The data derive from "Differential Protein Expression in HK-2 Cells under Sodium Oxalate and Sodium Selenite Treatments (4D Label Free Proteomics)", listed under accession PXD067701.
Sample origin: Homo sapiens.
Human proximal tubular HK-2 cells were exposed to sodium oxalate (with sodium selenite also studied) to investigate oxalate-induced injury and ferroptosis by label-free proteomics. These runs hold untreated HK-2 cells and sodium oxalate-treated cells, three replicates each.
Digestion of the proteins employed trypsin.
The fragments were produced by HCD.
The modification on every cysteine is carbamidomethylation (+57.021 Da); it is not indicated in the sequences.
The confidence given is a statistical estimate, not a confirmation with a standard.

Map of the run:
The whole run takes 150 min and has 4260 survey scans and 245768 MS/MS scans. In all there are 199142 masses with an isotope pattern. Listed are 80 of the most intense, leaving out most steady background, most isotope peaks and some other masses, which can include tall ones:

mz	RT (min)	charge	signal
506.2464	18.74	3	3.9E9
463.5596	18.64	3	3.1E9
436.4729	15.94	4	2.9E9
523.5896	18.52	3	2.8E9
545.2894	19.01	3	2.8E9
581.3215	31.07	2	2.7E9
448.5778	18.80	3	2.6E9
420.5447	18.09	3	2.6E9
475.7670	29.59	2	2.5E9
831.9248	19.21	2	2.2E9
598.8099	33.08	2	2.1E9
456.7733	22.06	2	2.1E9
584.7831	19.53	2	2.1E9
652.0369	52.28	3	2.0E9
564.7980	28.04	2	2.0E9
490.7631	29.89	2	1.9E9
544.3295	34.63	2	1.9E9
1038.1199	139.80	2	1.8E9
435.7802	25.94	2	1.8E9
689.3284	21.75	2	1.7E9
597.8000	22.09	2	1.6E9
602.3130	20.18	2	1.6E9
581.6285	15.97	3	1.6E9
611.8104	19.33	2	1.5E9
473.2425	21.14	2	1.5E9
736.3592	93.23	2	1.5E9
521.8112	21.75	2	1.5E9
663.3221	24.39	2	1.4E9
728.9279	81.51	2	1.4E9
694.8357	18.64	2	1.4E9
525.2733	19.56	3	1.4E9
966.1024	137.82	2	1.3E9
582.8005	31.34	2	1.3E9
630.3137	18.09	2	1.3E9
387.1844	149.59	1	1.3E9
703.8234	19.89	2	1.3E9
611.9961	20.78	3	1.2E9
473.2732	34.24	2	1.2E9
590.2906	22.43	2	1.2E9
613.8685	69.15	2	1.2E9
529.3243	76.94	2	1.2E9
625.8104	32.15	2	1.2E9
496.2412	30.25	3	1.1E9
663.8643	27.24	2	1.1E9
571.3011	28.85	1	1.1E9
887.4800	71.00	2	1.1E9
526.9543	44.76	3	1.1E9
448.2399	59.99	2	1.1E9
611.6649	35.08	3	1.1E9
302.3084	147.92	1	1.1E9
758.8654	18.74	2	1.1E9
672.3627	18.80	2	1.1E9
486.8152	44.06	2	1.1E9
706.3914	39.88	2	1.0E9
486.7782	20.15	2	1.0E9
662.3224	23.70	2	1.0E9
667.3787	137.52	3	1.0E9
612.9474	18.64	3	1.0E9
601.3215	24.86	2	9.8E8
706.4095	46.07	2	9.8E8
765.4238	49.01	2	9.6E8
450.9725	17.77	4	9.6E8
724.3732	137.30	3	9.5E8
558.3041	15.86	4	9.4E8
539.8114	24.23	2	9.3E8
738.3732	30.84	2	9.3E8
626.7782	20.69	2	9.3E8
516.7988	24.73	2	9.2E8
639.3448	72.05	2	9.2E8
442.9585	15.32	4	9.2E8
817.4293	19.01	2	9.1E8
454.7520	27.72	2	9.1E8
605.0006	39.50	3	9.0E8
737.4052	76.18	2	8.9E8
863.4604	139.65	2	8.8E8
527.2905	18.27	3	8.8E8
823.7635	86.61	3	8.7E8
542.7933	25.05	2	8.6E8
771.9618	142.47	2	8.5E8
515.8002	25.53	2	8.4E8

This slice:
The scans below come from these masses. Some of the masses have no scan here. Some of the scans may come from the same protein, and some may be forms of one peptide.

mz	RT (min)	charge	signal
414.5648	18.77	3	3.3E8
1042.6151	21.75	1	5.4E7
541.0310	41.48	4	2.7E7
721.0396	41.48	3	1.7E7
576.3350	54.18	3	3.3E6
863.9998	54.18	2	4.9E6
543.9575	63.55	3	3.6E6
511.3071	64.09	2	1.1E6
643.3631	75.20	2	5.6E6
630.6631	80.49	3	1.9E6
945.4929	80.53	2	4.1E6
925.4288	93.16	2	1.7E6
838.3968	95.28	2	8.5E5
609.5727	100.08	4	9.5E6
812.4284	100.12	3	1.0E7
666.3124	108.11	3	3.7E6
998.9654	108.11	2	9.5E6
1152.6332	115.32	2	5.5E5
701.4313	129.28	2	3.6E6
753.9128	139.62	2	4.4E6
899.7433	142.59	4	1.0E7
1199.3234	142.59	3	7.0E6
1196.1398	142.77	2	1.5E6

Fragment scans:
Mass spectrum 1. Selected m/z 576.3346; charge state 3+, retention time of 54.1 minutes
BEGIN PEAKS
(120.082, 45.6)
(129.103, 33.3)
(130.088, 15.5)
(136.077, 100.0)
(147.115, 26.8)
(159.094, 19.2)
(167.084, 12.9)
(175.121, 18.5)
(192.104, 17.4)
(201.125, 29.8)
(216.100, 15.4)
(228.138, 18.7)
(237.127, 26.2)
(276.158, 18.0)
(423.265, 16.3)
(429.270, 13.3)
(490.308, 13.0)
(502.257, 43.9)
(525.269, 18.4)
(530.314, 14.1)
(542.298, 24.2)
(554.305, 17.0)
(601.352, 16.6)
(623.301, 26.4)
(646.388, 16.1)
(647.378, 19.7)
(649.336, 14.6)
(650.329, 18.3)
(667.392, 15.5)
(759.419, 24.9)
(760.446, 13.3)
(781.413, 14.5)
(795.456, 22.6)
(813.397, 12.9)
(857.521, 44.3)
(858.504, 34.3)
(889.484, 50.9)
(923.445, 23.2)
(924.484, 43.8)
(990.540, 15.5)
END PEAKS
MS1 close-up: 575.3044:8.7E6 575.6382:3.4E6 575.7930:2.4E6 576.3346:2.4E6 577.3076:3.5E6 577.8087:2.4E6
Possible identities:
1) QVTNVLSQPLTQATVK 90%
Fragment ions: 857.52 = y(8); 129.10 = y(1)-H2O; 201.13 = y(4)-NH3(2+); 147.12 = y(1); 542.30 = b(5); 647.38 = y(6); 228.14 = b(2); 525.27 = b(5)-NH3; 130.09 = y(1)-NH3

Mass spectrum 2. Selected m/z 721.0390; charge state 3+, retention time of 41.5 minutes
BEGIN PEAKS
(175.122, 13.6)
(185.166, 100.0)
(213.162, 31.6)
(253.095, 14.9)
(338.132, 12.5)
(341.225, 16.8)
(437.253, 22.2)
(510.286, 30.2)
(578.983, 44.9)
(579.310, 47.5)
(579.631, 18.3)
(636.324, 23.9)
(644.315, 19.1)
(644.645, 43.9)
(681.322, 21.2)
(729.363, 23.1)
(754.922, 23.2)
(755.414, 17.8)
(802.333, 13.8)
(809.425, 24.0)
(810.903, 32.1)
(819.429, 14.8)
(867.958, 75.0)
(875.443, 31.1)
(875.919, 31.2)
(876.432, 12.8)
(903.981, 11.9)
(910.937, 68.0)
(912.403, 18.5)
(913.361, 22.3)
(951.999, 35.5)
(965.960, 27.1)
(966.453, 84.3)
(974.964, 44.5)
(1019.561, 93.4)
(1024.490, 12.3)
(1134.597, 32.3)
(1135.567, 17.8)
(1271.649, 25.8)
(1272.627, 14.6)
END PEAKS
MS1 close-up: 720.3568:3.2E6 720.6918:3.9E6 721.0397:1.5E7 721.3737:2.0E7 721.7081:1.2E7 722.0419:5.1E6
Possible identities:
1) LVQAEYWHDPIKEDVYR 99%
Fragment ions: 185.17 = a(2); 1019.56 = y(8); 966.45 = y(15)-NH3(2+); 910.94 = y(14)(2+); 974.96 = y(15)(2+); 1134.60 = y(9); 810.90 = y(12)(2+); 213.16 = b(2); 510.29 = y(8)(2+); 965.96 = y(15)-H2O(2+); 1271.65 = y(10); 809.43 = y(6); 636.32 = y(10)(2+); 729.36 = y(11)(2+); 437.25 = y(3); 681.32 = y(5); 341.23 = b(3); 253.10 = int. HD; 175.12 = y(1); 1024.49 = y(16)(2+)

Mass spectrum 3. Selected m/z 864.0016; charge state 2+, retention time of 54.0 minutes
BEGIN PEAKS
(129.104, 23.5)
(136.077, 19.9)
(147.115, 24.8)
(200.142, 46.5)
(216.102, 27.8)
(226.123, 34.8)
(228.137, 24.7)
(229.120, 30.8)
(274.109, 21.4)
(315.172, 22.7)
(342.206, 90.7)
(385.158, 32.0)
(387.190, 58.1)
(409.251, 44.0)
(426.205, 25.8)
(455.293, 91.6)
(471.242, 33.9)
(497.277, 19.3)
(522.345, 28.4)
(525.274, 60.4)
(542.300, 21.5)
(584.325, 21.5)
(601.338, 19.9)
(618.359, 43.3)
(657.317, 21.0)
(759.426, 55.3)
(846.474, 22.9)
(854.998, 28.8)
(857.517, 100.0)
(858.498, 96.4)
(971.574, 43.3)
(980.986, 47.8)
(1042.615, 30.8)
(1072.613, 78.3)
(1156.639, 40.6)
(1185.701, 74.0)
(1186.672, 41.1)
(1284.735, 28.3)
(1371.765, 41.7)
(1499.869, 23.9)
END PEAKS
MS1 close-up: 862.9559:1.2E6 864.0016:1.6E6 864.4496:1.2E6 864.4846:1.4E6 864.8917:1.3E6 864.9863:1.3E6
Same neutral mass as scan 1, in a different charge state and at about the same time. Recurring here: scan 1's b(2), b(5), y(1) and y(8).
Possible identities:
1) QVTNVLSQPLTQATVK 90%
Fragment ions: 857.52 = y(8); 1072.61 = y(10); 1185.70 = y(11); 525.27 = b(5)-NH3; 200.14 = a(2); 855.00 = precursor-H2O(2+); 426.21 = b(4)-NH3; 147.12 = y(1); 228.14 = b(2); 1499.87 = y(14); 129.10 = y(1)-H2O; 315.17 = int. VTN; 542.30 = b(5)

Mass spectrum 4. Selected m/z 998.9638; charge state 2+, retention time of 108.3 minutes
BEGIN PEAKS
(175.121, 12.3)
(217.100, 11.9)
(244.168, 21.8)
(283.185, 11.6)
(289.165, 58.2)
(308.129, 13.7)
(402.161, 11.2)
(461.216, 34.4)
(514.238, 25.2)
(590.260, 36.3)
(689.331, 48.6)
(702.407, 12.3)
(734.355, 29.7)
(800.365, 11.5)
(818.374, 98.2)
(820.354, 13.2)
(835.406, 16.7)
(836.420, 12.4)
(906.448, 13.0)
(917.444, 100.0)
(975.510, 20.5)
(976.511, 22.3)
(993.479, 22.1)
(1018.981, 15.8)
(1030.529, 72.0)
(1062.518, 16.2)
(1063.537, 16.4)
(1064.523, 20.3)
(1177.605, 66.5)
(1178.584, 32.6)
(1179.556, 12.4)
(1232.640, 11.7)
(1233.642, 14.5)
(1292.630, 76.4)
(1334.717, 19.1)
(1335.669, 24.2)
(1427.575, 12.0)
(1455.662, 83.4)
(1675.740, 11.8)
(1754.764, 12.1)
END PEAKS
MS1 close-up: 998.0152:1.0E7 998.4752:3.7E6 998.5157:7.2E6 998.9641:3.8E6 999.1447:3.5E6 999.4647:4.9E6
Possible identities:
1) FSSGYYDFLVEVEGDNR 99%
Fragment ions: 917.44 = y(8); 818.37 = y(7); 1292.63 = y(11); 1030.53 = y(9); 1177.61 = y(10); 289.17 = y(2); 689.33 = y(6); 590.26 = y(5); 461.22 = y(4); 308.13 = int. SGY; 1179.56 = b(10); 175.12 = y(1); 217.10 = b(2)-H2O; 800.37 = y(7)-H2O

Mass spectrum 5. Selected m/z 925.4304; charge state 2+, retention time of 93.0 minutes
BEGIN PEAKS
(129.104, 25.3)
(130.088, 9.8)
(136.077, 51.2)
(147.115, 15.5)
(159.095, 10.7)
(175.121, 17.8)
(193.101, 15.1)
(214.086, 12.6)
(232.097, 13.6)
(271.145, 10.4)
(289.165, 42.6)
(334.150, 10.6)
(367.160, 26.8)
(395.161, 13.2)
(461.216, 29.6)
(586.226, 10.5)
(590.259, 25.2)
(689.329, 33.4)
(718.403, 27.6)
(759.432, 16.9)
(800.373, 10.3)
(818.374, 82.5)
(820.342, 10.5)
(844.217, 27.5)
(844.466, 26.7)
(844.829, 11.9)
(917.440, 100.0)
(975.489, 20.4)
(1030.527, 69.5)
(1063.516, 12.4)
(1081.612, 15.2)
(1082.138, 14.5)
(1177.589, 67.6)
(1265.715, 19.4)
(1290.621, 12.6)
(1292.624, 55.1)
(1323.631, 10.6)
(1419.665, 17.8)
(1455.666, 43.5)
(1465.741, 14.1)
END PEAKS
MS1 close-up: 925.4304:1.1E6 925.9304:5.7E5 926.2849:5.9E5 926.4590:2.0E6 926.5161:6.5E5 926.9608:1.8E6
Relative to scan 4, this peptide measures about 147.07 Da lighter. Recurring here: scan 4's y(4), y(5), y(6), y(7), y(8), y(9), y(10) and y(11).
Possible identities:
1) SSGYYDFLVEVEGDNR 99%
Fragment ions: 917.44 = y(8); 818.37 = y(7); 1030.53 = y(9); 1177.59 = y(10); 1292.62 = y(11); 136.08 = imm(Y); 289.17 = y(2); 689.33 = y(6); 461.22 = y(4); 590.26 = y(5); 175.12 = y(1); 232.10 = b(3); 395.16 = b(4); 214.09 = b(3)-H2O

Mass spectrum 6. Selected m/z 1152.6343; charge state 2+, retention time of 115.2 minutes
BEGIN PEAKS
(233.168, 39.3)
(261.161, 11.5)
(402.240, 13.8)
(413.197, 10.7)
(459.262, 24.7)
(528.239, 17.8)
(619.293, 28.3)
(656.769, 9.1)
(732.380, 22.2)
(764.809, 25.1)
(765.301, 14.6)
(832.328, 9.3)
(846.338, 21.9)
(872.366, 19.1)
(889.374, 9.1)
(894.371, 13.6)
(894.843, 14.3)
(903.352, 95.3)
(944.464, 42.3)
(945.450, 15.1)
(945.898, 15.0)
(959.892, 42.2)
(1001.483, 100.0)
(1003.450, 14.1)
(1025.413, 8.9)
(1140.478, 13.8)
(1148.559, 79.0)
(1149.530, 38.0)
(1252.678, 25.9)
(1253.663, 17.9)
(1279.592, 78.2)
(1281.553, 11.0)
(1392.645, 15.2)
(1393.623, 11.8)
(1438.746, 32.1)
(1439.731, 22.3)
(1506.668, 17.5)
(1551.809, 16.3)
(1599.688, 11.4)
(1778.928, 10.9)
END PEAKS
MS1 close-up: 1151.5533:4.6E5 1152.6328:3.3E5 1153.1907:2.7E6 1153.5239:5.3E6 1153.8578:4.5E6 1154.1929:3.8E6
Possible identities:
1) SPPMINLISVGGQHQGVFGLPR 50%
2) another sequence or form 50%
Fragment ions: 1438.75 = y(14); 1252.68 = y(12); 1551.81 = y(15)

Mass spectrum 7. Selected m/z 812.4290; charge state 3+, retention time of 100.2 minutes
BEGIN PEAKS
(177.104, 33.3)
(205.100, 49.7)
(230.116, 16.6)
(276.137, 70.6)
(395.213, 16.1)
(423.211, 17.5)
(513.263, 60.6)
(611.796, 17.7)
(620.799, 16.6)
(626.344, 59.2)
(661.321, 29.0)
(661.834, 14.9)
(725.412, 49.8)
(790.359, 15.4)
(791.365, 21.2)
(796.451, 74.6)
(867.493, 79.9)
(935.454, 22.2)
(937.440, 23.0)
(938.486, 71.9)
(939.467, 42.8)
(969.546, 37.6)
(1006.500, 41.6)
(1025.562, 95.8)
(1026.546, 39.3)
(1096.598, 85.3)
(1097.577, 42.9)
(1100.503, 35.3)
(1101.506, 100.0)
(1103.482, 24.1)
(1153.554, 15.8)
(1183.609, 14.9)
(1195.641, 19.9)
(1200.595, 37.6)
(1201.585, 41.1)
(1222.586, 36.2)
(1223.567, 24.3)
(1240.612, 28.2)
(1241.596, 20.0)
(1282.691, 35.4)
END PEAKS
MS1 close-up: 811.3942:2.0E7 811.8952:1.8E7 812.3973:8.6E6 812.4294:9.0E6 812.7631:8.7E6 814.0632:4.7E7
Possible identities:
1) KNFESLSEAFSVASAAAVLSHNR 99%
Fragment ions: 1025.56 = y(10); 1096.60 = y(11); 867.49 = y(8); 796.45 = y(7); 513.26 = y(4); 626.34 = y(5); 725.41 = y(6); 205.10 = y(3)-NH3(2+); 1006.50 = b(9); 1222.59 = b(11)-H2O; 1282.69 = y(13); 661.32 = b(12)-H2O(2+); 1240.61 = b(11); 1223.57 = b(11)-NH3; 935.45 = b(8); 1195.64 = y(12); 611.80 = b(11)-H2O(2+); 620.80 = b(11)(2+); 230.12 = int. ASA; 1153.55 = b(10); 661.83 = b(12)-NH3(2+)
Probably co-isolated: GFAFVYFENVDDAK, charge 2, m/z 811.39; its peaks: 276.14 = b(3); 423.21 = b(4); 937.44 = y(8); 1100.50 = y(9)

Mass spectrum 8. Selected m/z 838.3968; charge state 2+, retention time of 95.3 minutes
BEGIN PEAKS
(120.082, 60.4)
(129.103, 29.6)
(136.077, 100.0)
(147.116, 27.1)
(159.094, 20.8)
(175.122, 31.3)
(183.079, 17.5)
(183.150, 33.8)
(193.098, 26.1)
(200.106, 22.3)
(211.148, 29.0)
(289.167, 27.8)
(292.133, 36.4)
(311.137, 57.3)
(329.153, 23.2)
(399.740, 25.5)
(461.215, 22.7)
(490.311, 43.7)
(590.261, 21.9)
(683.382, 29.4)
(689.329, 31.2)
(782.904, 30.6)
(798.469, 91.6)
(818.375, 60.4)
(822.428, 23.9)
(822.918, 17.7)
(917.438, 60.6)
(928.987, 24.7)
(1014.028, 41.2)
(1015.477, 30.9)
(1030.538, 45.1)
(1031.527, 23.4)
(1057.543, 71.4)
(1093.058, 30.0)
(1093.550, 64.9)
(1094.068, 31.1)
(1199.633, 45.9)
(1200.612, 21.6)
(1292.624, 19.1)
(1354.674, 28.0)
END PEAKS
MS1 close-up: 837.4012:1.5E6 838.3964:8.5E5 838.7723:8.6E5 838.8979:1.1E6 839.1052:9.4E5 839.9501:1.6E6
Compared with scan 5, the neutral mass is about 174.07 Da lighter. The peaks in common include scan 5's y(2), y(4), y(5), y(6), y(7), y(8), y(9) and y(11).
Possible identities:
1) GYYDFLVEVEGDNR 99%
Fragment ions: 136.08 = imm(Y); 917.44 = y(8); 120.08 = imm(F); 818.38 = y(7); 1030.54 = y(9); 175.12 = y(1); 689.33 = y(6); 289.17 = y(2); 193.10 = a(2); 461.22 = y(4); 590.26 = y(5); 1292.62 = y(11)

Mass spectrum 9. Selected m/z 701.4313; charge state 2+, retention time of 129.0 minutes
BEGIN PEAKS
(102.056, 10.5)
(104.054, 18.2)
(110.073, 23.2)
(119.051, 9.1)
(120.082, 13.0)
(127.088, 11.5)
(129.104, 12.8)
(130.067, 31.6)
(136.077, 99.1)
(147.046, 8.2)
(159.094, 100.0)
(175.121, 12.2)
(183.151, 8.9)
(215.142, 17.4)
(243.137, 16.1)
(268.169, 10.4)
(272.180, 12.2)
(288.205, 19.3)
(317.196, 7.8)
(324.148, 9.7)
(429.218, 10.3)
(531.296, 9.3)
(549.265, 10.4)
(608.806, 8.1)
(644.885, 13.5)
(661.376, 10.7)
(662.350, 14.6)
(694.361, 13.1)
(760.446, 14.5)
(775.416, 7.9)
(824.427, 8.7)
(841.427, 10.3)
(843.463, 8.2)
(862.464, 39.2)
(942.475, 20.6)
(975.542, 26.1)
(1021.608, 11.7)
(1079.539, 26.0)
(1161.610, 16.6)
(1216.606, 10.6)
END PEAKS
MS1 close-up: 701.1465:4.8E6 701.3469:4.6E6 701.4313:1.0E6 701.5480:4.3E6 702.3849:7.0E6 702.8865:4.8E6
Possible identities:
1) IPGIYVLSLEIGK 90%
Fragment ions: 136.08 = imm(Y); 644.89 = y(12)(2+); 1021.61 = y(9); 102.06 = imm(E); 268.17 = b(3); 183.15 = a(2)

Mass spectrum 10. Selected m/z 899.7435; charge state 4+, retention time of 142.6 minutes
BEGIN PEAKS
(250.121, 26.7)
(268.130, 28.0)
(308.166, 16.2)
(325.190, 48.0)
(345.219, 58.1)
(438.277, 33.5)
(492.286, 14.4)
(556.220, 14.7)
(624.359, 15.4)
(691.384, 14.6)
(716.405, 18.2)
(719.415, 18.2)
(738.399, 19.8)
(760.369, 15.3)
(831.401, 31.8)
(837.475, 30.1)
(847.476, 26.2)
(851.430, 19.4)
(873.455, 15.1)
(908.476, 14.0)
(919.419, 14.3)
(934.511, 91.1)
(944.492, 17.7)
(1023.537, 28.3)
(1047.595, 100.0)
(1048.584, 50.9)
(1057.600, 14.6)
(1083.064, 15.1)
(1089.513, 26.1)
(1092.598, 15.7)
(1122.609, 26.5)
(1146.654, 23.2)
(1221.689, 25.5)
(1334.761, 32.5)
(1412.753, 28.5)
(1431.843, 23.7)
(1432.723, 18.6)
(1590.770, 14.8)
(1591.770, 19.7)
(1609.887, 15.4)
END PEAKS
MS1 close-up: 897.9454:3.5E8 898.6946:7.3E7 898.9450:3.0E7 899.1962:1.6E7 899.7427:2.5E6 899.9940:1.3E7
Possible identities:
1) NPILWNVADVVIKFPEEEAPSTVLSQNLFTPK 99%
Fragment ions: 1047.60 = y(9); 934.51 = y(8); 345.22 = y(3); 325.19 = b(3); 438.28 = b(4); 1334.76 = b(12); 837.48 = b(7); 1023.54 = b(9); 1122.61 = b(10); 847.48 = y(7); 1221.69 = b(11); 1146.65 = y(10); 738.40 = b(6); 716.41 = y(13)(2+); 719.42 = y(6); 308.17 = b(3)-NH3; 624.36 = b(5); 1083.06 = b(19)(2+); 492.29 = y(4)

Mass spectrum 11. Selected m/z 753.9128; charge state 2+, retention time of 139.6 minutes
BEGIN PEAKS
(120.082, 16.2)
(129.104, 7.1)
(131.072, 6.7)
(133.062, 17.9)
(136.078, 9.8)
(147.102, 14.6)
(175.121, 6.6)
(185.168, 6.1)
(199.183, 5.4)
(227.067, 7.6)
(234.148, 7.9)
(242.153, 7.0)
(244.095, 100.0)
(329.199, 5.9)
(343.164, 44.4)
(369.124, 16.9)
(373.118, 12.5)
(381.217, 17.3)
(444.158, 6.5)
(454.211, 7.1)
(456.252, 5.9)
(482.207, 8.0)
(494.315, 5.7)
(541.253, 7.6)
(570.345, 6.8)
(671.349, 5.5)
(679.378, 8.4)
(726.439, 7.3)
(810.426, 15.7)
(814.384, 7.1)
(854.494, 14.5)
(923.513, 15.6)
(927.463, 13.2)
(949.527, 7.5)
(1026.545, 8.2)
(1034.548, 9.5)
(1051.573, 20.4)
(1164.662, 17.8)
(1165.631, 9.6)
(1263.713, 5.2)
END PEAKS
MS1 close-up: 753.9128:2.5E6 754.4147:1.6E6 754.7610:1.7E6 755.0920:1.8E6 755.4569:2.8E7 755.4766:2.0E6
Possible identities:
1) DQVIQLMNAIFSK 99%
Fragment ions: 244.10 = b(2); 343.16 = b(3); 1051.57 = y(9); 1164.66 = y(10); 381.22 = y(3); 120.08 = imm(F); 810.43 = y(7); 923.51 = y(8); 1034.55 = y(9)-NH3; 679.38 = y(6); 234.15 = y(2); 227.07 = b(2)-NH3; 129.10 = y(1)-H2O; 242.15 = int. IQ; 456.25 = b(4); 1263.71 = y(11)

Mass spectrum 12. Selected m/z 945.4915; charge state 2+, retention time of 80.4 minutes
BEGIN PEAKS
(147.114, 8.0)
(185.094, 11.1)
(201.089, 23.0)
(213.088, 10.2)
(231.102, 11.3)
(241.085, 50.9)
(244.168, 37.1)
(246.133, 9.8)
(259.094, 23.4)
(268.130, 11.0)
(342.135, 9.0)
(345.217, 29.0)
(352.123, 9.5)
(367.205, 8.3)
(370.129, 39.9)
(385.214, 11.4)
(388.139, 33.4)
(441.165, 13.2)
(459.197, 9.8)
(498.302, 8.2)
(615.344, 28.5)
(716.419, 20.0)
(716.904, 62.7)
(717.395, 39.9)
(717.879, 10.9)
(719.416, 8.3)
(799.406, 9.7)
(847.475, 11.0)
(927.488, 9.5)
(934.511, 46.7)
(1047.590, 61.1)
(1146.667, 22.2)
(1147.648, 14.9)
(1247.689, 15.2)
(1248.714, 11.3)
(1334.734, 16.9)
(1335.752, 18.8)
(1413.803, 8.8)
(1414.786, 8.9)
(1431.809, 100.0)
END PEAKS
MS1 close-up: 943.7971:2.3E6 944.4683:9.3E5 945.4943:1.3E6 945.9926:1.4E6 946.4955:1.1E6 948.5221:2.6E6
Against scan 10, the neutral mass is about 1705.98 Da lighter. The peaks in common include that scan's y(3), y(6), y(7), y(8), y(9) and y(10).
Possible identities:
1) EEEAPSTVLSQNLFTPK 99%
Fragment ions: 1431.81 = y(13); 1047.59 = y(9); 241.09 = b(2)-H2O; 934.51 = y(8); 370.13 = b(3)-H2O; 244.17 = y(2); 388.14 = b(3); 345.22 = y(3); 259.09 = b(2); 201.09 = int. EA; 1146.67 = y(10); 1334.73 = y(12); 441.17 = b(4)-H2O; 385.21 = int. PSTV; 231.10 = a(2); 185.09 = int. PS; 847.48 = y(7); 1414.79 = y(13)-NH3; 1413.80 = y(13)-H2O; 719.42 = y(6); 147.11 = y(1)

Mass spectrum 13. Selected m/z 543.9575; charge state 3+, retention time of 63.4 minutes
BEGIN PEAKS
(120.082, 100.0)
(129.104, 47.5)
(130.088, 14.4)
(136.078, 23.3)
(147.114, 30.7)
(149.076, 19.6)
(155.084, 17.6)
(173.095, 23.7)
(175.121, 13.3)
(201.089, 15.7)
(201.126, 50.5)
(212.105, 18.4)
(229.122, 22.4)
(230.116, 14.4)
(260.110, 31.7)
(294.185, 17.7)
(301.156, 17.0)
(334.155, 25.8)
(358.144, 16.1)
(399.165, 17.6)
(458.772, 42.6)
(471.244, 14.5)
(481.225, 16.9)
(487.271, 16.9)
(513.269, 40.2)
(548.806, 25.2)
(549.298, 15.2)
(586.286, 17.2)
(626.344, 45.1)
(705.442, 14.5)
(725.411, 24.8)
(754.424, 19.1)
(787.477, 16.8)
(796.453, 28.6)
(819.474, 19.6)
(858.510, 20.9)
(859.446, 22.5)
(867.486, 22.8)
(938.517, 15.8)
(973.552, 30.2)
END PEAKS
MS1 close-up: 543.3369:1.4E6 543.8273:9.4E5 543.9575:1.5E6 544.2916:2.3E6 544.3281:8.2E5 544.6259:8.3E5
Relative to scan 7, this peptide measures about 805.41 Da lighter. Shared peaks include that scan's y(5), y(6), y(7) and y(8). Shifted by that mass: that scan's b(9) to 201.09 (b(2) here).
Possible identities:
1) EAFSVASAAAVLSHNR 99%
Fragment ions: 120.08 = imm(F); 626.34 = y(5); 796.45 = y(7); 548.81 = y(11)(2+); 725.41 = y(6); 173.10 = a(2); 867.49 = y(8); 212.11 = int. ASA-H2O; 301.16 = int. ASAA; 938.52 = y(9); 201.09 = b(2); 230.12 = int. ASA; 175.12 = y(1)

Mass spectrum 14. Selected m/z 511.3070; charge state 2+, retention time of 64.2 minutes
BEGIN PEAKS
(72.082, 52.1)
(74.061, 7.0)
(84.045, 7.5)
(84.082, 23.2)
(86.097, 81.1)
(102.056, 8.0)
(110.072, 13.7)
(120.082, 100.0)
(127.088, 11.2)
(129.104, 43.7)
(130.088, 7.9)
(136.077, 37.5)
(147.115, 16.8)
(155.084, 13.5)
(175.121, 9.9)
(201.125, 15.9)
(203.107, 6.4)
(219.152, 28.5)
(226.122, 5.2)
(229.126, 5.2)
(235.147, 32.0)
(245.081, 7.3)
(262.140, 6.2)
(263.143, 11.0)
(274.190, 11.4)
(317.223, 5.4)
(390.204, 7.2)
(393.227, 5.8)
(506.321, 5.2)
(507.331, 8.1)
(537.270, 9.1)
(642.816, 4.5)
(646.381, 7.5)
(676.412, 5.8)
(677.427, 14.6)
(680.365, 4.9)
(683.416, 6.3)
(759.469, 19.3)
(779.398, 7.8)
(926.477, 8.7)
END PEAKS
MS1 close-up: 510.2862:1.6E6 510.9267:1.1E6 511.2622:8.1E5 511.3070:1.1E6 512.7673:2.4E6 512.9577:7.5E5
Possible identities:
1) YVLSLEIGK 70%
2) another sequence or form 30%
Fragment ions: 86.10 = imm(L/I); 72.08 = imm(V); 129.10 = y(1)-H2O; 136.08 = imm(Y); 235.15 = a(2); 84.08 = imm(K-NH3); 759.47 = y(7); 147.12 = y(1); 263.14 = b(2); 102.06 = imm(E); 130.09 = y(1)-NH3; 646.38 = y(6); 84.05 = imm(E-H2O); 317.22 = y(3)

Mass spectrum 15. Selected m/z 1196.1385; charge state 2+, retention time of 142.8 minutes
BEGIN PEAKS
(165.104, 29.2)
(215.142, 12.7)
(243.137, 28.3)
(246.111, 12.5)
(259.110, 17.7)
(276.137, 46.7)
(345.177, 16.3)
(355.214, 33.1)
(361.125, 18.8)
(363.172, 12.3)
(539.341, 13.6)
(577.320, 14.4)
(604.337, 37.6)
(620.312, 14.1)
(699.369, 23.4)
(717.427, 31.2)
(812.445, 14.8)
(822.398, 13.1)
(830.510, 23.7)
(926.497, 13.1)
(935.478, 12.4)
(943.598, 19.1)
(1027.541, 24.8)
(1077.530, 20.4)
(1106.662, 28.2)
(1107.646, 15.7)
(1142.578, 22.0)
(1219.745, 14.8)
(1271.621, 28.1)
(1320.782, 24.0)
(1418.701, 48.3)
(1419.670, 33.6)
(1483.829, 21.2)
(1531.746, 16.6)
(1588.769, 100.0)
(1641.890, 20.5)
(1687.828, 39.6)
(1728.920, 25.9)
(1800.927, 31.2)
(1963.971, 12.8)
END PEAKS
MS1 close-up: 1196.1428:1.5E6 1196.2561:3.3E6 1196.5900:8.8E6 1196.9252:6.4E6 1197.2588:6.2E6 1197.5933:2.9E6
Possible identities:
1) IEFDSASGTYTLYLIIGDATLK 99%
Fragment ions: 604.34 = y(6); 717.43 = y(7); 243.14 = b(2); 1106.66 = y(10); 1728.92 = y(16); 1320.78 = y(12); 830.51 = y(8); 1483.83 = y(13); 1641.89 = y(15); 943.60 = y(9); 1219.75 = y(11); 812.45 = y(15)-H2O(2+); 215.14 = a(2); 246.11 = int. SAS
Probably co-isolated: FQSSAVMALQEACEAYLVGLFEDTNLCAIHAK, charge 3, m/z 1196.26; its peaks: 276.14 = b(2); 355.21 = y(3); 363.17 = b(3); 620.31 = b(6); 699.37 = y(6); 926.50 = y(8); 935.48 = b(9); 1027.54 = y(9); 1142.58 = y(10); 1271.62 = y(11)

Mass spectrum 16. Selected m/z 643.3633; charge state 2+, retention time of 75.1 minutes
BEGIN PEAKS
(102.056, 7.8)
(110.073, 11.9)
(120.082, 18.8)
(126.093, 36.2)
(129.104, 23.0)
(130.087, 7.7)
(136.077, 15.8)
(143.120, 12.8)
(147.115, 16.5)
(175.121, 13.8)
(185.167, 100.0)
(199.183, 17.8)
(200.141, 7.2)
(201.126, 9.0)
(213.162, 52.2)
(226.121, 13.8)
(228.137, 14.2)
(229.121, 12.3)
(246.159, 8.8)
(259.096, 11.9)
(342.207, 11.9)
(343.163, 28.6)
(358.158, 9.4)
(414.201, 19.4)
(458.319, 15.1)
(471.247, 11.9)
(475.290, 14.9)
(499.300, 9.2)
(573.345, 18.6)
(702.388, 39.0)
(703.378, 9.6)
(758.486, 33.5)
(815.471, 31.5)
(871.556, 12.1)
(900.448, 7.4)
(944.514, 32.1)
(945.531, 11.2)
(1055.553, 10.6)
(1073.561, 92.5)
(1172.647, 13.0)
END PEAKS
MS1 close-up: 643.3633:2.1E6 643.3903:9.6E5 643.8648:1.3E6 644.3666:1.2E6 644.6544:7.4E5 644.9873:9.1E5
Possible identities:
1) IVEEIEDLVAR 99%
Fragment ions: 185.17 = a(2); 1073.56 = y(9); 213.16 = b(2); 702.39 = y(6); 944.51 = y(8); 815.47 = y(7); 573.35 = y(5); 458.32 = y(4); 175.12 = y(1); 229.12 = int. VE; 259.10 = int. EE; 342.21 = b(3); 471.25 = b(4); 1055.55 = y(9)-H2O; 201.13 = int. VE-CO; 246.16 = y(2); 102.06 = imm(E)

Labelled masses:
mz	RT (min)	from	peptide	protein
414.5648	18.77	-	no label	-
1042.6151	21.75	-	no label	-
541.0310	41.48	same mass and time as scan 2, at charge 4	LVQAEYWHDPIKEDVYR	PPT1
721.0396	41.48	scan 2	LVQAEYWHDPIKEDVYR	PPT1
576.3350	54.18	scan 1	QVTNVLSQPLTQATVK	RPN2
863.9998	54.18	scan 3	QVTNVLSQPLTQATVK	RPN2
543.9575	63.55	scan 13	EAFSVASAAAVLSHNR	RPN2
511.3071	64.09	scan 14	YVLSLEIGK (uncertain)	PPT1, if the peptide is right
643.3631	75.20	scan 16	IVEEIEDLVAR	RPN2
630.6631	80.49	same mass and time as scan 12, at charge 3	EEEAPSTVLSQNLFTPK	RPN2
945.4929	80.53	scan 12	EEEAPSTVLSQNLFTPK	RPN2
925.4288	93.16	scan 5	SSGYYDFLVEVEGDNR	RPN2
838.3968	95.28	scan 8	GYYDFLVEVEGDNR	RPN2
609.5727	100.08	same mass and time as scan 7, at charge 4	KNFESLSEAFSVASAAAVLSHNR	RPN2
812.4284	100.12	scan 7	KNFESLSEAFSVASAAAVLSHNR	RPN2
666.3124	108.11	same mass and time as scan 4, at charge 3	FSSGYYDFLVEVEGDNR	RPN2
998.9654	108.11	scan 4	FSSGYYDFLVEVEGDNR	RPN2
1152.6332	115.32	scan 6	SPPMINLISVGGQHQGVFGLPR (uncertain)	PPT1, if the peptide is right
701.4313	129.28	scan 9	IPGIYVLSLEIGK	PPT1
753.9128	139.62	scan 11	DQVIQLMNAIFSK	RPN2
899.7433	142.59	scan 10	NPILWNVADVVIKFPEEEAPSTVLSQNLFTPK	RPN2
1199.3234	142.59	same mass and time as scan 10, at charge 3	NPILWNVADVVIKFPEEEAPSTVLSQNLFTPK	RPN2
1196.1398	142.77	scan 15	IEFDSASGTYTLYLIIGDATLK	RPN2

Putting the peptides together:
- Scans 1, 3, 4, 5, 7, 8, 10, 11, 12, 13, 15 and 16: 11 peptides of Dolichyl-diphosphooligosaccharide--protein glycosyltransferase subunit 2 (RPN2, P04844). These scans cover residues 180-190, 231-266, 291-306, 341-357 and 470-523 of its 631 residues.
- Scans 2 and 9: 2 peptides of Palmitoyl-protein thioesterase 1 (PPT1, P50897). These scans cover residues 62-74 and 180-196 of its 306 residues. Scans 6 and 14 may belong here too.